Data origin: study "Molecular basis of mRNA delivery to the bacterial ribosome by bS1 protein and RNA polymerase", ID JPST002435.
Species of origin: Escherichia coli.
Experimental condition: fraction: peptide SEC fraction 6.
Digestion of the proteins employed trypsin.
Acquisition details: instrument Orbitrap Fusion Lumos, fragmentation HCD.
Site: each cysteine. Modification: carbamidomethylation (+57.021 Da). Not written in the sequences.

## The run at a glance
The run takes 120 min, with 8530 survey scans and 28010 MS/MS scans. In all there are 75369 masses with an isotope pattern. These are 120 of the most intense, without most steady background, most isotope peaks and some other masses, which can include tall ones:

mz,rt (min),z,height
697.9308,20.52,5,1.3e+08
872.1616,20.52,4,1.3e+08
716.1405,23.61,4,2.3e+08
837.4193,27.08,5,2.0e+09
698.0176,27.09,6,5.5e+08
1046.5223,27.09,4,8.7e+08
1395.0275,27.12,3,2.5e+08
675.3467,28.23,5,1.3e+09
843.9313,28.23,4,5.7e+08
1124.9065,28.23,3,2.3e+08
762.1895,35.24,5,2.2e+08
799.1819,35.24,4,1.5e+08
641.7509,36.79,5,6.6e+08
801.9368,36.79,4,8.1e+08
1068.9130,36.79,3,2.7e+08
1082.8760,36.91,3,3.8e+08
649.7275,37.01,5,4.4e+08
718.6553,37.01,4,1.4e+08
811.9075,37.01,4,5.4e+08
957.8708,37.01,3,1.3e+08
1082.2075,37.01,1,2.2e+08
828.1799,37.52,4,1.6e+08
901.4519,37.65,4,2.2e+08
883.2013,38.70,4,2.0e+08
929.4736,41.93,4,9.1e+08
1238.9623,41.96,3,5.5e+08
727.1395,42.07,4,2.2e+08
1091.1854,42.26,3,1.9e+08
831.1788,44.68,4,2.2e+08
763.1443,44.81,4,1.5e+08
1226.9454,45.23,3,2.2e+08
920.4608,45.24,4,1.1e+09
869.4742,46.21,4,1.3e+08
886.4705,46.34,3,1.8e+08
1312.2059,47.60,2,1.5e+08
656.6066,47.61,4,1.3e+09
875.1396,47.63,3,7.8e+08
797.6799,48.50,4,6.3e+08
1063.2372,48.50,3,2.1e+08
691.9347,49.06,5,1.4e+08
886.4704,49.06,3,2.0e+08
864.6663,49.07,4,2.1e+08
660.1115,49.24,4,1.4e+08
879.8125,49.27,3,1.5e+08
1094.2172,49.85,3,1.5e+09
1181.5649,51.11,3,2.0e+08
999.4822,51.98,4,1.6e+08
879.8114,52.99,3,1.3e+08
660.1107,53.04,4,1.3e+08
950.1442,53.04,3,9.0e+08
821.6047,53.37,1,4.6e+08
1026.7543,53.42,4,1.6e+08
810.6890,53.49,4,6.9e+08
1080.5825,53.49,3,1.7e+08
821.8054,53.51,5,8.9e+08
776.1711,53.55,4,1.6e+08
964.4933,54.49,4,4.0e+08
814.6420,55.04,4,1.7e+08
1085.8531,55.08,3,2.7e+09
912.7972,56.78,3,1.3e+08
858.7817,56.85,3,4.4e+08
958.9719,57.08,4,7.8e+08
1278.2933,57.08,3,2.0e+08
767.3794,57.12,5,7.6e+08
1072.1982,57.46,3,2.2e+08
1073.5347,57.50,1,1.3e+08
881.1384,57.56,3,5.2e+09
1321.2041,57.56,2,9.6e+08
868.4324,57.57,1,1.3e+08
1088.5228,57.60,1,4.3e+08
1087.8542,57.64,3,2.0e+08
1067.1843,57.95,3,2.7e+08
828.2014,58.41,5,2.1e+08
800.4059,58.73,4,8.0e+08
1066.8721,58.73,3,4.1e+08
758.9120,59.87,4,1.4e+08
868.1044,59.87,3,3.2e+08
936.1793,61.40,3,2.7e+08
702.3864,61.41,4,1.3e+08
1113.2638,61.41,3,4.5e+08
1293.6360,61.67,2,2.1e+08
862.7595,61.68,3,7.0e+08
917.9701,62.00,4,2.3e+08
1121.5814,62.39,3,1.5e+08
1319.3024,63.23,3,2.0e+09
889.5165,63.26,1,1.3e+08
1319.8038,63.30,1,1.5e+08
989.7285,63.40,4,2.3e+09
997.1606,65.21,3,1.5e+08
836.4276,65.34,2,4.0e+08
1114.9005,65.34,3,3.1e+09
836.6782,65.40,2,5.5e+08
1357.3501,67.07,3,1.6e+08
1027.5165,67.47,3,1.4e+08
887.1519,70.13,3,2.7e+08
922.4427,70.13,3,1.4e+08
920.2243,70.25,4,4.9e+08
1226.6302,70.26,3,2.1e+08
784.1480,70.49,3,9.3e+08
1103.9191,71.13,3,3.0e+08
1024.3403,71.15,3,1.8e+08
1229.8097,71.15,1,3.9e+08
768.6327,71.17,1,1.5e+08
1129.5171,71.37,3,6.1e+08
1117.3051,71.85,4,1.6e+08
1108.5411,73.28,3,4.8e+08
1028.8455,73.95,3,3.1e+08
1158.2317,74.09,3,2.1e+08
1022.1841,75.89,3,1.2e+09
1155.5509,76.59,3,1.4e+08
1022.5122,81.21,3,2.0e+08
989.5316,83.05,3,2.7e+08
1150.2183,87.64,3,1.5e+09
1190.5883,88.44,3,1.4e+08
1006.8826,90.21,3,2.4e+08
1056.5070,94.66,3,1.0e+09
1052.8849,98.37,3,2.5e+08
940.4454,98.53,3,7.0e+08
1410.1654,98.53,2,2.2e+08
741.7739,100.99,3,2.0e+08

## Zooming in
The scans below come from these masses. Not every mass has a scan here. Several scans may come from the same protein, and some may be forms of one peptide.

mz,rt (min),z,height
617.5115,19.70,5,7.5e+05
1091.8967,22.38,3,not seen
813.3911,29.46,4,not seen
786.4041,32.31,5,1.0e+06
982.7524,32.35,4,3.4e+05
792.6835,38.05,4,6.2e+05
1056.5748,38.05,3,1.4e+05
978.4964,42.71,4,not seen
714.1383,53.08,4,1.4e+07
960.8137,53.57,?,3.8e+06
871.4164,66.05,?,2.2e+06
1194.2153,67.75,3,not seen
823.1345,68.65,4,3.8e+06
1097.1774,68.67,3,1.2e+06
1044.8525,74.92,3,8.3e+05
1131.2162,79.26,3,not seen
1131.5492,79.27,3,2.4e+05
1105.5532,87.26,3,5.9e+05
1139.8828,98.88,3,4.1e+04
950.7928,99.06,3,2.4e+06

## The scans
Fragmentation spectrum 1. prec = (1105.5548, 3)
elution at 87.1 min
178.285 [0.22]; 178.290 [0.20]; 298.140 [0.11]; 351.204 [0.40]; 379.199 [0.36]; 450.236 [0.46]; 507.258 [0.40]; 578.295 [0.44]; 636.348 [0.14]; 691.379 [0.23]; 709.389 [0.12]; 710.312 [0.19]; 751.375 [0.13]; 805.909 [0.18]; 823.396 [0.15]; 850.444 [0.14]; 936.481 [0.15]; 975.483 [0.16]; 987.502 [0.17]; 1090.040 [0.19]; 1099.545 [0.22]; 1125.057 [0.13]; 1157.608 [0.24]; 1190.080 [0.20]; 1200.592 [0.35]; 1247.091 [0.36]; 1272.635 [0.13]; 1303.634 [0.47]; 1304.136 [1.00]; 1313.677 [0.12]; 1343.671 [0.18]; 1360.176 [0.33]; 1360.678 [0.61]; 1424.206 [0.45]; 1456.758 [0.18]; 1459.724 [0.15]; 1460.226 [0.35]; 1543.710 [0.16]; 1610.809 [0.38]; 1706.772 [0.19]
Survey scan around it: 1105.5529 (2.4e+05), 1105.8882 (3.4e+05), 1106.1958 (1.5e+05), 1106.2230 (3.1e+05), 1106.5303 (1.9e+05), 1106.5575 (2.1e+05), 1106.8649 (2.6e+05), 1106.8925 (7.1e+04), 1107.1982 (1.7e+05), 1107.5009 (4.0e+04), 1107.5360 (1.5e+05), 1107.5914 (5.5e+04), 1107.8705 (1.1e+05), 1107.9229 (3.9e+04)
Assignment: EPGLAGAILDEADIYCGIIADGLHVDYANIR
Confidence: 99%
Lower-ranked matches: none close
Protein: N-acetylglucosamine-6-phosphate deacetylase (nagA, P0AF19)
Fragment ions: {"b4-H2O": 379.199, "b5-H2O": 450.236, "b6-H2O": 507.258, "b7-H2O": 578.295, "y5": 636.348, "b8-H2O": 691.379, "b8": 709.389, "y6": 751.375, "y7": 850.444, "y17++": 975.483, "y8": 987.502, "p-H2O+++": 1099.545, "y20++": 1125.057, "y10": 1157.608, "y22++": 1247.091, "y11": 1272.635, "y23++": 1303.634, "y23++ M+1": 1304.136, "y12": 1343.671, "y24++": 1360.176, "y24++ M+1": 1360.678, "y26++": 1424.206, "y13": 1456.758, "y27++": 1459.724, "y27++ M+1": 1460.226}

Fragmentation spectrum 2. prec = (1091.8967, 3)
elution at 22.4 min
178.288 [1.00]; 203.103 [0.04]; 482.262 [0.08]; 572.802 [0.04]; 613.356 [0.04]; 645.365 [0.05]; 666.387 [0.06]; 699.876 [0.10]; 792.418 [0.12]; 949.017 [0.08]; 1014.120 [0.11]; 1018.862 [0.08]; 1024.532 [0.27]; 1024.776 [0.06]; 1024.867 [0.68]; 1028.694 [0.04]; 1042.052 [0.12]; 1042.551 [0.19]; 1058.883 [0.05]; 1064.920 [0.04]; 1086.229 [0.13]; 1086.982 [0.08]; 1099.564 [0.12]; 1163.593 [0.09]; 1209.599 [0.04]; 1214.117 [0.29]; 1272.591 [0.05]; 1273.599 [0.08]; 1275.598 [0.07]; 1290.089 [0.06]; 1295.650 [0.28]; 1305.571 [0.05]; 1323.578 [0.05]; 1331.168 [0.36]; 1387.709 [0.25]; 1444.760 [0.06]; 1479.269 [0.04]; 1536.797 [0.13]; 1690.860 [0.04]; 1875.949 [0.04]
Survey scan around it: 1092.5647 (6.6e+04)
Assignment: unknown

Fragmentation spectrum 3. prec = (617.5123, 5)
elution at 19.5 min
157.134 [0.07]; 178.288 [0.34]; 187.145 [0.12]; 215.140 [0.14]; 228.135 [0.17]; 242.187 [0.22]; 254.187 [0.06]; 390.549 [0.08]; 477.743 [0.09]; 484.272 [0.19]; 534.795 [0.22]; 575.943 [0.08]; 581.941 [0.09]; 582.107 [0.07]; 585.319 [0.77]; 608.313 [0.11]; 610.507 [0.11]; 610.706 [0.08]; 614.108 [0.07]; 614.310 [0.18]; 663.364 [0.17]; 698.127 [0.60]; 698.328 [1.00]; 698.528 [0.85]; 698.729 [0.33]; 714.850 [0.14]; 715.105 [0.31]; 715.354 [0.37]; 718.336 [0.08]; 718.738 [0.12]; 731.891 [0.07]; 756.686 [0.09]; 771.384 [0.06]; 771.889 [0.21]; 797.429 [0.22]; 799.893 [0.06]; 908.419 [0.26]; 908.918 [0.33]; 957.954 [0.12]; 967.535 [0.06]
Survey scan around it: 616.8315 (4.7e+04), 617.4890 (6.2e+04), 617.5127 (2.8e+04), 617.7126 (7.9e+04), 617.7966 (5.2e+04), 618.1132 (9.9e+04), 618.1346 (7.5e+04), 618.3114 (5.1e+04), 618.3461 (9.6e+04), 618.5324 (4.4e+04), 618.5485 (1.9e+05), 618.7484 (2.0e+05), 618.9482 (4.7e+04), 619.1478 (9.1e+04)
Assignment: INPEANHE(me)HVCLLGCGVTTGIGAVHNTAK
Confidence: 20%
Lower-ranked matches: INPE(me)ANHEHVCLLGCGVTTGIGAVHNTAK, 20%; other, 60%
Protein: S-(hydroxymethyl)glutathione dehydrogenase (frmA, Q8X5J4), if the peptide is right
Fragment ions (first sequence): {"b2": 228.135, "y12+++": 390.549, "y10++": 484.272, "y11++": 534.795, "y12++": 585.319, "p-NH3^5": 614.108, "p-NH3^5 M+1": 614.310, "y14++": 663.364, "b13++": 771.384, "y16++": 771.889, "y8": 797.429, "b14++": 799.893, "b16++": 908.419, "b16++ M+1": 908.918, "b17++": 957.954, "y10": 967.535}

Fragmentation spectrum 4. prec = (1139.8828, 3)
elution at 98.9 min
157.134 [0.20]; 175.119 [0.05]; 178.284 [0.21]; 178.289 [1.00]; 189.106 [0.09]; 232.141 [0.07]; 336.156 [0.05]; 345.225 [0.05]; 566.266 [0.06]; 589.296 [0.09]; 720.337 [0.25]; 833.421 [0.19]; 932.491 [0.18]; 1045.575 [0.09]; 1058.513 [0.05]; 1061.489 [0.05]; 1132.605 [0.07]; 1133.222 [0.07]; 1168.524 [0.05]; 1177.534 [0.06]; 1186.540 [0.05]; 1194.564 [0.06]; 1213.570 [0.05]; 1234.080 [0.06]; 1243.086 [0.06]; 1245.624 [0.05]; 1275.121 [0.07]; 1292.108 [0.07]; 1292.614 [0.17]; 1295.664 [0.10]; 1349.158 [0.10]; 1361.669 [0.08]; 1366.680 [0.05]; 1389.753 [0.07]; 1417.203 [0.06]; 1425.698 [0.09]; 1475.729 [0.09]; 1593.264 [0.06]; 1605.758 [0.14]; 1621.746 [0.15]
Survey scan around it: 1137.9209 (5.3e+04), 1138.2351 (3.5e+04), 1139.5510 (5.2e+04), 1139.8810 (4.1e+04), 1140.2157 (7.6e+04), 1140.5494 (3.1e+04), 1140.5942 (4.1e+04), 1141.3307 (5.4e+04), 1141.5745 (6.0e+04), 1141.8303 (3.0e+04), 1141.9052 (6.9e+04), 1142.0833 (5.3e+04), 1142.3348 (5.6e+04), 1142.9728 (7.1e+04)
Assignment: STFMVEMTETANILHN(deam)ATEYSLVLMDEIGR isolated at M+1
Confidence: 45%
Lower-ranked matches: STFMVEMTETAN(deam)ILHNATEYSLVLMDEIGR isolated at M+1, 40%; STFMVEMTETANILHNATEYSLVLMDEIGR isolated at M+2, 5%
Protein: DNA mismatch repair protein MutS (mutS, P23909)
Fragment ions (first sequence): {"y1": 175.119, "y2": 232.141, "b3": 336.156, "y3": 345.225, "b5": 566.266, "y5": 589.296, "y6": 720.337, "y7": 833.421, "y8": 932.491, "y9": 1045.575, "b19++": 1061.489, "y10": 1132.605, "b21-H2O++": 1177.534, "b21++": 1186.540, "b22-H2O++": 1234.080, "b22++": 1243.086, "y22++": 1245.624, "b23++": 1292.614, "y11": 1295.664, "b24++": 1349.158, "y24++": 1361.669, "y26++": 1475.729, "b28++": 1593.264, "y28-H2O++": 1605.758, "b29++": 1621.746}

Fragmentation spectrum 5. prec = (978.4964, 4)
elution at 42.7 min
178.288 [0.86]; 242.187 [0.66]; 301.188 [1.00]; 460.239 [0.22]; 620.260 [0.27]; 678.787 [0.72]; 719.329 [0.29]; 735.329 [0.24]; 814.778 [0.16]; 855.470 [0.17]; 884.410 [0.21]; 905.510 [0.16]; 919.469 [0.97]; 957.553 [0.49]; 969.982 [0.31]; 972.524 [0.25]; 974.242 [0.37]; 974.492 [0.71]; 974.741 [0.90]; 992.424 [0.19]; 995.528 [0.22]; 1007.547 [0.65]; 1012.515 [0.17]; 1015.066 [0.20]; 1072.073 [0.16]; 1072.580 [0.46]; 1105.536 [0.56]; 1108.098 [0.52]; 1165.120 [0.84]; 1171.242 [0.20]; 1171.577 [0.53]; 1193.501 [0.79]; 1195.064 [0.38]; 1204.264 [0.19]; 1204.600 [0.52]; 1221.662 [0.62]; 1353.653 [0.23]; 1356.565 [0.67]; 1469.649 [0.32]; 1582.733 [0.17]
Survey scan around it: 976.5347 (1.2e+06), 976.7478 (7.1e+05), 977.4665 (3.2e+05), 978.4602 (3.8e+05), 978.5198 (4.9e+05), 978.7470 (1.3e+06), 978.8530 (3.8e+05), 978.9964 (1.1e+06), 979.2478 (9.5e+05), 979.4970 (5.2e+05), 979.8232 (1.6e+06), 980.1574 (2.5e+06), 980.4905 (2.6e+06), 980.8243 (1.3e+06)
Assignment: (pyro)-QGQWHVSDASNYLLNADDPAHIALRPSATSLAQVPGK
Confidence: 90%
Lower-ranked matches: none close
Protein: D-alanine--D-alanine ligase A (ddlA, P0A6J9)
Fragment ions: {"y3": 301.188, "b5": 620.260, "b12++": 678.787, "b6": 719.329, "b13++": 735.329, "y24+++": 814.778, "b16++": 884.410, "y19++": 957.553, "p-NH3++++": 974.242, "p-NH3++++ M+1": 974.492, "p-NH3++++ M+2": 974.741, "b9": 992.424, "y20++": 1015.066, "y21++": 1072.580, "y22++": 1108.098, "y23++": 1165.120, "b33+++": 1171.242, "b33+++ M+1": 1171.577, "b11": 1193.501, "b34+++": 1204.264, "b34+++ M+1": 1204.600, "y24++": 1221.662, "b12": 1356.565, "b13": 1469.649, "b14": 1582.733}

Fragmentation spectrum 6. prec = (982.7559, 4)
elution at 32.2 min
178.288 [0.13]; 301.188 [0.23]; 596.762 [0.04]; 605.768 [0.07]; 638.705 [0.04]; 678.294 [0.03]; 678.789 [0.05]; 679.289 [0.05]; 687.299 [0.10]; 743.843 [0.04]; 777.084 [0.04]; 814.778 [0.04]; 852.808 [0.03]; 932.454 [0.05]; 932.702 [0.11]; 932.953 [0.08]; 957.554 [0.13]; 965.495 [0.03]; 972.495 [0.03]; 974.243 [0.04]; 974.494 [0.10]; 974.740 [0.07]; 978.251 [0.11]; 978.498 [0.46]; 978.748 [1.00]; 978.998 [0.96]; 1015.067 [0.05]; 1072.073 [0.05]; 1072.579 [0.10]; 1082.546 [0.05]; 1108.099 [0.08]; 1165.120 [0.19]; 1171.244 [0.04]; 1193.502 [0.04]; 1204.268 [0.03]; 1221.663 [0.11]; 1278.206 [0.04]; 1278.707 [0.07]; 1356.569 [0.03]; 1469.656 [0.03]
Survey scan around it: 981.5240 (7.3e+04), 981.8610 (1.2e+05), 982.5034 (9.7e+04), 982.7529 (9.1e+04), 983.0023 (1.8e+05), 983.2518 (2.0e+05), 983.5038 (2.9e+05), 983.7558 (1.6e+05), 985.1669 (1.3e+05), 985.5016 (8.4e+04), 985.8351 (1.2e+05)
Compared with scan 5, this peptide measures about 17.04 Da heavier. Recurring here: scan 5's y3, y19++, y20++, y21++, y22++, y23++, y24++ and y24+++. Moved by the same mass, divided by the ion's charge: that scan's b12++ to 687.299, b13++ to 743.843.
Assignment: QGQWHVSDASNYLLNADDPAHIALRPSATSLAQVPGK
Confidence: 90%
Lower-ranked matches: none close
Protein: D-alanine--D-alanine ligase A (ddlA, P0A6J9)
Fragment ions: {"y3": 301.188, "b11-H2O++": 596.762, "b11++": 605.768, "y19+++": 638.705, "b12-H2O++": 678.294, "b12-NH3++": 678.789, "b12-NH3++ M+1": 679.289, "b12++": 687.299, "b13++": 743.843, "y23+++": 777.084, "y24+++": 814.778, "y19++": 957.554, "p-H2O++++": 978.251, "p-NH3++++": 978.498, "p-NH3++++ M+1": 978.748, "p-NH3++++ M+2": 978.998, "y20++": 1015.067, "y21++": 1072.579, "y22++": 1108.099, "y23++": 1165.120, "b11-NH3": 1193.502, "y24++": 1221.663, "y25++": 1278.206, "y25++ M+1": 1278.707, "b12-NH3": 1356.569, "b13-NH3": 1469.656}

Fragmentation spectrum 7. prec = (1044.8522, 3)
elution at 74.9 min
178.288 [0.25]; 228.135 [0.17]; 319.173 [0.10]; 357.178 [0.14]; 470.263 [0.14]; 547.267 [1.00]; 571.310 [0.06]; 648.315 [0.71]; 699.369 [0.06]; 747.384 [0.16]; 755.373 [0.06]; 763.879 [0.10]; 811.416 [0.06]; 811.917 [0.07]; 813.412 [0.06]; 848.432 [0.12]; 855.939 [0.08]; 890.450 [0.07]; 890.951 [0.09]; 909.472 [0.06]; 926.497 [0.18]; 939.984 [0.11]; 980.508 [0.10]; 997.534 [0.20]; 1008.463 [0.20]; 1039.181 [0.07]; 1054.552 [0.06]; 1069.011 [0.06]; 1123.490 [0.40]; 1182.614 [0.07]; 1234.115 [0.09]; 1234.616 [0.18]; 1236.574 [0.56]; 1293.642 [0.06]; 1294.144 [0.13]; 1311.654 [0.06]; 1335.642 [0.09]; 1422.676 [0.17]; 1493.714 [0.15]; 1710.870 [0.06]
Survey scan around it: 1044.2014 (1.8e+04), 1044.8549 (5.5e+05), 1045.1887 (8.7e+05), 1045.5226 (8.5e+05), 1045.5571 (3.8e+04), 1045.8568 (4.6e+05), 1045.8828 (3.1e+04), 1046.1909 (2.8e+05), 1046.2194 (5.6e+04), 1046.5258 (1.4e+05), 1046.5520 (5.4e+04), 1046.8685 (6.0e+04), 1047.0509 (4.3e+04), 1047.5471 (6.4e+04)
Assignment: NLEITQNLAGGAENTLASVLDCTVTPMGSR
Confidence: 99%
Lower-ranked matches: none close
Protein: DNA mismatch repair protein MutS (mutS, P23909)
Fragment ions: {"b2": 228.135, "y3": 319.173, "b3": 357.178, "b4": 470.263, "y5": 547.267, "b5": 571.310, "y6": 648.315, "b6": 699.369, "y7": 747.384, "b7": 813.412, "y8": 848.432, "b8-NH3": 909.472, "b8": 926.497, "b9-NH3": 980.508, "b9": 997.534, "y9": 1008.463, "p-NH3+++": 1039.181, "b10": 1054.552, "y10": 1123.490, "b12": 1182.614, "y11": 1236.574, "b13-H2O": 1293.642, "b13": 1311.654, "y12": 1335.642, "y13": 1422.676, "y14": 1493.714, "b17": 1710.870}

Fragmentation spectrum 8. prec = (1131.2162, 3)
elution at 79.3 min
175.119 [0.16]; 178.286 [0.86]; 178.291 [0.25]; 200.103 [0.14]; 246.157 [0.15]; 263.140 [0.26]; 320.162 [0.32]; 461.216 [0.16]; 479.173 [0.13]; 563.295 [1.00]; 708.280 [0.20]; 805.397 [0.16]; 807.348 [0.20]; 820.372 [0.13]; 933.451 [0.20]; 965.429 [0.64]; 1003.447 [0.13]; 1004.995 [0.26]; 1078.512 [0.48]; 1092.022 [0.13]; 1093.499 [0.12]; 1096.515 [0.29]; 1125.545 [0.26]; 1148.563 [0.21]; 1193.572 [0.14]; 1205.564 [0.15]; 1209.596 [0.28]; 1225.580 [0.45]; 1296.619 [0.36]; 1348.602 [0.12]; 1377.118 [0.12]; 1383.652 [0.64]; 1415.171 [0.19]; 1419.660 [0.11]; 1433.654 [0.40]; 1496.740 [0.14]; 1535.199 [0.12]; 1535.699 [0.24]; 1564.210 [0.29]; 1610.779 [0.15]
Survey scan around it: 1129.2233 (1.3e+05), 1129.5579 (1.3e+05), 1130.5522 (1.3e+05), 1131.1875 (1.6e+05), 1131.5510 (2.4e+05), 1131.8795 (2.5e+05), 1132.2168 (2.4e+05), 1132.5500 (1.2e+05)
Assignment: AQFNPFDLYLGTSAGAQNLSAFICNQPGYAR
Confidence: 99%
Lower-ranked matches: none close
Protein: Uncharacterized protein YjjU (yjjU, P39407)
Fragment ions: {"y1": 175.119, "b2": 200.103, "y2": 246.157, "b4": 461.216, "y5": 563.295, "y7": 805.397, "b7": 820.372, "b8": 933.451, "y8": 965.429, "y9": 1078.512, "y21++": 1092.022, "b9": 1096.515, "p-NH3+++": 1125.545, "y22++": 1148.563, "b10": 1209.596, "y10": 1225.580, "y11": 1296.619, "y12": 1383.652, "y13": 1496.740, "y14": 1610.779}

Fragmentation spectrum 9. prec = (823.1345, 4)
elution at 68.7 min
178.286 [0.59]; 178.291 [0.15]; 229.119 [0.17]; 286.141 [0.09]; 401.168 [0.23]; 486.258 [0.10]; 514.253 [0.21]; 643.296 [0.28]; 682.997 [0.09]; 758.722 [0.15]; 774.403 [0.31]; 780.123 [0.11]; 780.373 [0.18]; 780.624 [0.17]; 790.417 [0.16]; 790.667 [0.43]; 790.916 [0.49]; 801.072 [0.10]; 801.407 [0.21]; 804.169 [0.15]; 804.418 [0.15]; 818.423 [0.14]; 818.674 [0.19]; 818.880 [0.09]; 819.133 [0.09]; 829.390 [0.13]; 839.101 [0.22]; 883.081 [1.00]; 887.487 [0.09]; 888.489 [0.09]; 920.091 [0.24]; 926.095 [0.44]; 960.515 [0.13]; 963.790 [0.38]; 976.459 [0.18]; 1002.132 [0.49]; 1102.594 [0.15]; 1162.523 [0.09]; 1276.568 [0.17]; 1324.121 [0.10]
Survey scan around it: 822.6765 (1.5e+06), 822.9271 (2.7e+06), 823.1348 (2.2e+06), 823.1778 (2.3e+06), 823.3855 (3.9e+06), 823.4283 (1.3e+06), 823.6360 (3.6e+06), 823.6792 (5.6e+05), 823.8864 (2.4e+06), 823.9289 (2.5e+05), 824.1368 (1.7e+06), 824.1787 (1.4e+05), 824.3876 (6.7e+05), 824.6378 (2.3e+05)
Assignment: GDIDLEPFVTHTMSLDEINDAFDLMHEGK
Confidence: 90%
Lower-ranked matches: none close
Protein: S-(hydroxymethyl)glutathione dehydrogenase (frmA, Q8X5J4)
Fragment ions: {"internal DI": 229.119, "b3": 286.141, "b4": 401.168, "a5": 486.258, "b5": 514.253, "b6": 643.296, "y27++++": 780.123, "y27++++ M+1": 780.373, "y27++++ M+2": 780.624, "p-NH3++++": 818.880, "p-NH3++++ M+1": 819.133, "y7": 829.390, "y23+++": 883.081, "y24+++": 926.095, "y25+++": 963.790, "y8": 976.459, "y26+++": 1002.132, "y10": 1162.523, "y11": 1276.568, "y23++": 1324.121}

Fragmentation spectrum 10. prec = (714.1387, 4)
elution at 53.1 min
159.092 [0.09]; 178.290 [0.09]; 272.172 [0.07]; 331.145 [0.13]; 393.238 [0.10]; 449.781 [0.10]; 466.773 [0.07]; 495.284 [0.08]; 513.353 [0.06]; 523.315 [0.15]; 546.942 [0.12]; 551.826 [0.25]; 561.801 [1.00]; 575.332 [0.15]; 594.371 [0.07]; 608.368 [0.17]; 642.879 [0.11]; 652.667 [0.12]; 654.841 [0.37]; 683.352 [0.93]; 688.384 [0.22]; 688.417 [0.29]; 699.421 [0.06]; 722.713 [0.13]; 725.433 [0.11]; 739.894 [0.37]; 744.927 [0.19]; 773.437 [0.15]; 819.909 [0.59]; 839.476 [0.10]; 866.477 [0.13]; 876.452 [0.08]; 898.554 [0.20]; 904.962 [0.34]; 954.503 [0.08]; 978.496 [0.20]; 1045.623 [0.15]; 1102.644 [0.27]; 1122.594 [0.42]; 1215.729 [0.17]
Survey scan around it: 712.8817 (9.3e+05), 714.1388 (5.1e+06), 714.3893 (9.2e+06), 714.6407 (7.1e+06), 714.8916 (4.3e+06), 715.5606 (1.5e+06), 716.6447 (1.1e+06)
Assignment: LPQHVLPLFGLCLGWPADNPDLKPR
Confidence: 95%
Lower-ranked matches: none close
Protein: Oxygen-insensitive NADPH nitroreductase (nfsA, P17117)
Fragment ions: {"imm. W": 159.092, "y2": 272.172, "internal GLC": 331.145, "b7++": 393.238, "b8++": 449.781, "y4": 513.353, "b9++": 523.315, "y14+++": 546.942, "b10++": 551.826, "y10++": 561.801, "b5": 575.332, "b11++": 608.368, "y17+++": 652.667, "y11++": 654.841, "y12++": 683.352, "b12++": 688.384, "b6": 688.417, "y19+++": 722.713, "y6": 725.433, "y13++": 739.894, "b13++": 744.927, "b14++": 773.437, "y14++": 819.909, "y7": 839.476, "b15++": 866.477, "y15++": 876.452, "b8": 898.554, "y16++": 904.962, "y8": 954.503, "y17++": 978.496, "b9": 1045.623, "b10": 1102.644, "y10": 1122.594, "b11": 1215.729}

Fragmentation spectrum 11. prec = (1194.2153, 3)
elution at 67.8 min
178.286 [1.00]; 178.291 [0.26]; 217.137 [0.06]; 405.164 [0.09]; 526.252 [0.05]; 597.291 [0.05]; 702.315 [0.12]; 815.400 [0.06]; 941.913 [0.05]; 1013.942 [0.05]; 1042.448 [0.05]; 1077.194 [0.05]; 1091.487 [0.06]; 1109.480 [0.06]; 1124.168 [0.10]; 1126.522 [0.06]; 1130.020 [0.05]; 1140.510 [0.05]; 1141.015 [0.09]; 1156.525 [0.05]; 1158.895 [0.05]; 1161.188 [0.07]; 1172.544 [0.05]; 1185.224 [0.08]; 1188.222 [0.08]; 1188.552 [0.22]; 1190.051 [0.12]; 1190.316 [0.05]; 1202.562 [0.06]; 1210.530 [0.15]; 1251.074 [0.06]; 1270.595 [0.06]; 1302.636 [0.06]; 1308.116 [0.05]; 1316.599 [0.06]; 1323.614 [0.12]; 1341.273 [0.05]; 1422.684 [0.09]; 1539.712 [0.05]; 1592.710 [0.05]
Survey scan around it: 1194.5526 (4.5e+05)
Assignment: EIECAVLGNDNPQASTCGEIVLTSDFYAYDTK
Confidence: 90%
Lower-ranked matches: none close
Protein: D-alanine--D-alanine ligase A (ddlA, P0A6J9)
Fragment ions: {"y4": 526.252, "y5": 597.291, "b6": 702.315, "b7": 815.400, "y9": 1109.480, "y10": 1210.530, "y11": 1323.614, "y12": 1422.684}

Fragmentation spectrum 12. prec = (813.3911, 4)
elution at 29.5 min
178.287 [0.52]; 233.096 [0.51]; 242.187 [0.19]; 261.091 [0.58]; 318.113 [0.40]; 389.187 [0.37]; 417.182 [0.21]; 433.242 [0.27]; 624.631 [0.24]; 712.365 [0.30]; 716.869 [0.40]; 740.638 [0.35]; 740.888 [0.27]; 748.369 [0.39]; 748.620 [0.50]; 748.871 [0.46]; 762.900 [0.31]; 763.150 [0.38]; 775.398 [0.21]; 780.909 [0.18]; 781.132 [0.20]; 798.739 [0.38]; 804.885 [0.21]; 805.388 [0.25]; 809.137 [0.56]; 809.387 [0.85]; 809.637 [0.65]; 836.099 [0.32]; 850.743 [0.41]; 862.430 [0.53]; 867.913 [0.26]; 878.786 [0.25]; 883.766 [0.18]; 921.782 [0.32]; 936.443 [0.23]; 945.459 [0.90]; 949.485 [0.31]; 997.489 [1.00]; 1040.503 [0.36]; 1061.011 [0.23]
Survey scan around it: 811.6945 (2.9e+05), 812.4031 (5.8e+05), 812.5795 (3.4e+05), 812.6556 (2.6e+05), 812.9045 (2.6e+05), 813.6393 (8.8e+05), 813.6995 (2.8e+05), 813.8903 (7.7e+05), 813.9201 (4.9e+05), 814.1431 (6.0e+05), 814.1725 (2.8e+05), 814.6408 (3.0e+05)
Assignment: MEGVANVHLDALEHGDTIAFMHSVQDGAASK
Confidence: 90%
Lower-ranked matches: none close
Protein: DNA mismatch repair protein MutS (mutS, P23909)
Fragment ions: {"a2": 233.096, "b2": 261.091, "b3": 318.113, "a4": 389.187, "b4": 417.182, "y5": 433.242, "y18+++": 624.631, "y29++++": 748.369, "y29++++ M+1": 748.620, "y29++++ M+2": 748.871, "y8": 775.398, "p-NH3++++": 809.137, "p-NH3++++ M+1": 809.387, "p-NH3++++ M+2": 809.637, "y24+++": 850.743, "y9": 862.430, "y17++": 867.913, "y25+++": 883.766, "y26+++": 921.782, "y18++": 936.443, "y27+++": 945.459, "y29+++": 997.489, "y30+++": 1040.503, "b20++": 1061.011}

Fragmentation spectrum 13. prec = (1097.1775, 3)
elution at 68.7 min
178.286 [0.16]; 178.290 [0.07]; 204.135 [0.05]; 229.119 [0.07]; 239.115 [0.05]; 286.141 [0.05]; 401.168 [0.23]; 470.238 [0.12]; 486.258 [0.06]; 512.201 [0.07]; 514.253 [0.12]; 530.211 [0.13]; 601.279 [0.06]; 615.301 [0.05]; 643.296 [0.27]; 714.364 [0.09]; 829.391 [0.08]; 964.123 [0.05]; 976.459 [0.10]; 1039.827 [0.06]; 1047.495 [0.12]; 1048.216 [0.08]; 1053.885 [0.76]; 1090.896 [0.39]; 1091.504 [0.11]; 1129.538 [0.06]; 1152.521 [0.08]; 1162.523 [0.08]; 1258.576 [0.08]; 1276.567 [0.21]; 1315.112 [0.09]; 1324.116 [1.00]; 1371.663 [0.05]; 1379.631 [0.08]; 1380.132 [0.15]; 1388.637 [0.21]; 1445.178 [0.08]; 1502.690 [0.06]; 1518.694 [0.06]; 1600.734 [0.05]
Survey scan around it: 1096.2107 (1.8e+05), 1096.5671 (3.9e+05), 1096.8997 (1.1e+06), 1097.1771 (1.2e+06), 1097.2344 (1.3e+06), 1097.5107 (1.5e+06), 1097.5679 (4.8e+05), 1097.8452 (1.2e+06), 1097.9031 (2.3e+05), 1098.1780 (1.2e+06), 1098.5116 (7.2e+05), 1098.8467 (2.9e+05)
Same neutral mass as scan 9, in a different charge state and at about the same time. Recurring here: scan 9's b4, b5, b6, y7, y8, y10, y11 and y23++.
Assignment: GDIDLEPFVTHTMSLDEINDAFDLMHEGK
Confidence: 99%
Lower-ranked matches: none close
Protein: S-(hydroxymethyl)glutathione dehydrogenase (frmA, Q8X5J4)
Fragment ions: {"y2": 204.135, "internal DI": 229.119, "internal TH": 239.115, "b3": 286.141, "b4": 401.168, "y4": 470.238, "a5": 486.258, "b5": 514.253, "y5": 601.279, "a6": 615.301, "b6": 643.296, "y6": 714.364, "y7": 829.391, "y8": 976.459, "y27+++": 1039.827, "y9": 1047.495, "p-NH3+++": 1091.504, "y20++": 1152.521, "y10": 1162.523, "y11": 1276.567, "y23-H2O++": 1315.112, "y23++": 1324.116, "y24-H2O++": 1379.631, "y24-NH3++": 1380.132, "y24++": 1388.637, "y25++": 1445.178, "y26++": 1502.690, "y13": 1518.694}

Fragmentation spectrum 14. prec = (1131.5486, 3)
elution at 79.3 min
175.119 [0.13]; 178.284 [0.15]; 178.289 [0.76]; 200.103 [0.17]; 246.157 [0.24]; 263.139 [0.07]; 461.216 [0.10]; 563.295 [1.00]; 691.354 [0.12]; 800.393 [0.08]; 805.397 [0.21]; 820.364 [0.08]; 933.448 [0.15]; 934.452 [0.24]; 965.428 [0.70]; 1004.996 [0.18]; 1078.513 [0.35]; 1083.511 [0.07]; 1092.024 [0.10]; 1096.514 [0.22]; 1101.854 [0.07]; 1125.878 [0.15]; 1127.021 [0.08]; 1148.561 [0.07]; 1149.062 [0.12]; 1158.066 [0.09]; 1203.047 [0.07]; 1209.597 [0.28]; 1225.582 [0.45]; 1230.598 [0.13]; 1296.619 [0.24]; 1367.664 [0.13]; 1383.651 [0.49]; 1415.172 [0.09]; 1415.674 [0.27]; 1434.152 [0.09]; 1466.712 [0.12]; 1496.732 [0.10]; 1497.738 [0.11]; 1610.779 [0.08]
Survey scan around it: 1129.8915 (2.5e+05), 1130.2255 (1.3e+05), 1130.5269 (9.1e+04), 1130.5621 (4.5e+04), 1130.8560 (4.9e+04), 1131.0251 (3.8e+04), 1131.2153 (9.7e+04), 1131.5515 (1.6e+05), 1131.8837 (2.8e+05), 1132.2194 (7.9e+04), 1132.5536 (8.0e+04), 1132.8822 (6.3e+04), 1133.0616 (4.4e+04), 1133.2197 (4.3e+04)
Assignment: AQFNPFDLYLGTSAGAQNLSAFICNQPGYAR isolated at M+1
Confidence: 90%
Lower-ranked matches: none close
Protein: Uncharacterized protein YjjU (yjjU, P39407)
Fragment ions: {"y1": 175.119, "b2": 200.103, "y2": 246.157, "b4": 461.216, "y5": 563.295, "y6": 691.354, "y7": 805.397, "b7": 820.364, "b8": 933.448, "b8 M+1": 934.452, "y8": 965.428, "y9": 1078.513, "y21-NH3++": 1083.511, "y21++": 1092.024, "b9": 1096.514, "y22++": 1148.561, "y22++ M+1": 1149.062, "b10": 1209.597, "y10": 1225.582, "y11": 1296.619, "b12": 1367.664, "y12": 1383.651, "y13": 1496.732, "y13 M+1": 1497.738, "y14": 1610.779}

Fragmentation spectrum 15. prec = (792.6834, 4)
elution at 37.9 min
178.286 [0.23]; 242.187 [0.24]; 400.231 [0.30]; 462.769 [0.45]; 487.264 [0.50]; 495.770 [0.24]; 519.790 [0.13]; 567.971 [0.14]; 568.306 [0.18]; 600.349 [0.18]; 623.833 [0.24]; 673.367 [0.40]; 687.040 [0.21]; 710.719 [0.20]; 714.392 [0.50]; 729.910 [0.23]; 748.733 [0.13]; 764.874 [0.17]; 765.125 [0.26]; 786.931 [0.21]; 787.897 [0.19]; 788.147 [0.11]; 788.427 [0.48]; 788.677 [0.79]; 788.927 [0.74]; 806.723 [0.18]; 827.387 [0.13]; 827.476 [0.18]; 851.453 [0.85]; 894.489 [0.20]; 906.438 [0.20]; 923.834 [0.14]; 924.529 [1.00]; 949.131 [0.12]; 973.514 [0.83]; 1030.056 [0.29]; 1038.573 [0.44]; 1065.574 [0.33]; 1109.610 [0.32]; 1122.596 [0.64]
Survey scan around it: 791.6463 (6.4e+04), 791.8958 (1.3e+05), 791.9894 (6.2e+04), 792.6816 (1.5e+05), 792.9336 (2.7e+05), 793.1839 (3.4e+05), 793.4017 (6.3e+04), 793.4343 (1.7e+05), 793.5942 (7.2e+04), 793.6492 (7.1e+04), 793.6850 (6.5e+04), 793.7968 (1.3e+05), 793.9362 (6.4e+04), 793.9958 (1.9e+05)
Assignment: ITEGRHPVVEQVLNEPFIANPLNLSPQR
Confidence: 99%
Lower-ranked matches: none close
Protein: DNA mismatch repair protein MutS (mutS, P23909)
Fragment ions: {"y3": 400.231, "y8++": 462.769, "y4": 487.264, "y9++": 519.790, "b15+++": 567.971, "b15+++ M+1": 568.306, "y5": 600.349, "b11++": 623.833, "b12++": 673.367, "b18+++": 687.040, "b19+++": 710.719, "y6": 714.392, "b13++": 729.910, "b20+++": 748.733, "b14++": 786.931, "p-NH3++++": 788.427, "p-NH3++++ M+1": 788.677, "p-NH3++++ M+2": 788.927, "y7": 827.476, "b15++": 851.453, "b24+++": 894.489, "y8": 924.529, "b17++": 973.514, "b18++": 1030.056, "y9": 1038.573, "b19++": 1065.574, "y10": 1109.610, "b20++": 1122.596}

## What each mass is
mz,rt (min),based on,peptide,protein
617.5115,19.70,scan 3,INPEANHE(me)HVCLLGCGVTTGIGAVHNTAK (only a guess),"frmA, if the peptide is right"
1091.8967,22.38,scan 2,unknown,-
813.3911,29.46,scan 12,MEGVANVHLDALEHGDTIAFMHSVQDGAASK,mutS
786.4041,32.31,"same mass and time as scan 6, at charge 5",QGQWHVSDASNYLLNADDPAHIALRPSATSLAQVPGK,ddlA
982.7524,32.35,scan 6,QGQWHVSDASNYLLNADDPAHIALRPSATSLAQVPGK,ddlA
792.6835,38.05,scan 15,ITEGRHPVVEQVLNEPFIANPLNLSPQR,mutS
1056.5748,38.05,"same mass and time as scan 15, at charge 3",ITEGRHPVVEQVLNEPFIANPLNLSPQR,mutS
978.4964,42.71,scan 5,(pyro)-QGQWHVSDASNYLLNADDPAHIALRPSATSLAQVPGK,ddlA
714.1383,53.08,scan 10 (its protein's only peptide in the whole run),LPQHVLPLFGLCLGWPADNPDLKPR,nfsA (rests on one peptide)
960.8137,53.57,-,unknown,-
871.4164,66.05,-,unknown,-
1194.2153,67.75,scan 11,EIECAVLGNDNPQASTCGEIVLTSDFYAYDTK,ddlA
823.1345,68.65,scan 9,GDIDLEPFVTHTMSLDEINDAFDLMHEGK,frmA
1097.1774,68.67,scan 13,GDIDLEPFVTHTMSLDEINDAFDLMHEGK,frmA
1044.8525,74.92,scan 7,NLEITQNLAGGAENTLASVLDCTVTPMGSR,mutS
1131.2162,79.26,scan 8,AQFNPFDLYLGTSAGAQNLSAFICNQPGYAR,yjjU
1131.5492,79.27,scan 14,AQFNPFDLYLGTSAGAQNLSAFICNQPGYAR isolated at M+1,yjjU
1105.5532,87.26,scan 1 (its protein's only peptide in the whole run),EPGLAGAILDEADIYCGIIADGLHVDYANIR,nagA (rests on one peptide)
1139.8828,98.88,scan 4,STFMVEMTETANILHN(deam)ATEYSLVLMDEIGR isolated at M+1 (uncertain),mutS
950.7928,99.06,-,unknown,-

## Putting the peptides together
- Scans 4, 7, 12 and 15: 4 peptides of DNA mismatch repair protein MutS (mutS, P23909). These scans cover residues 276-305, 580-607, 668-697 and 739-769 of its 853 residues.
- Scans 5, 6 and 11: 2 peptides of D-alanine--D-alanine ligase A (ddlA, P0A6J9). These scans cover residues 46-82 and 228-259 of its 364 residues.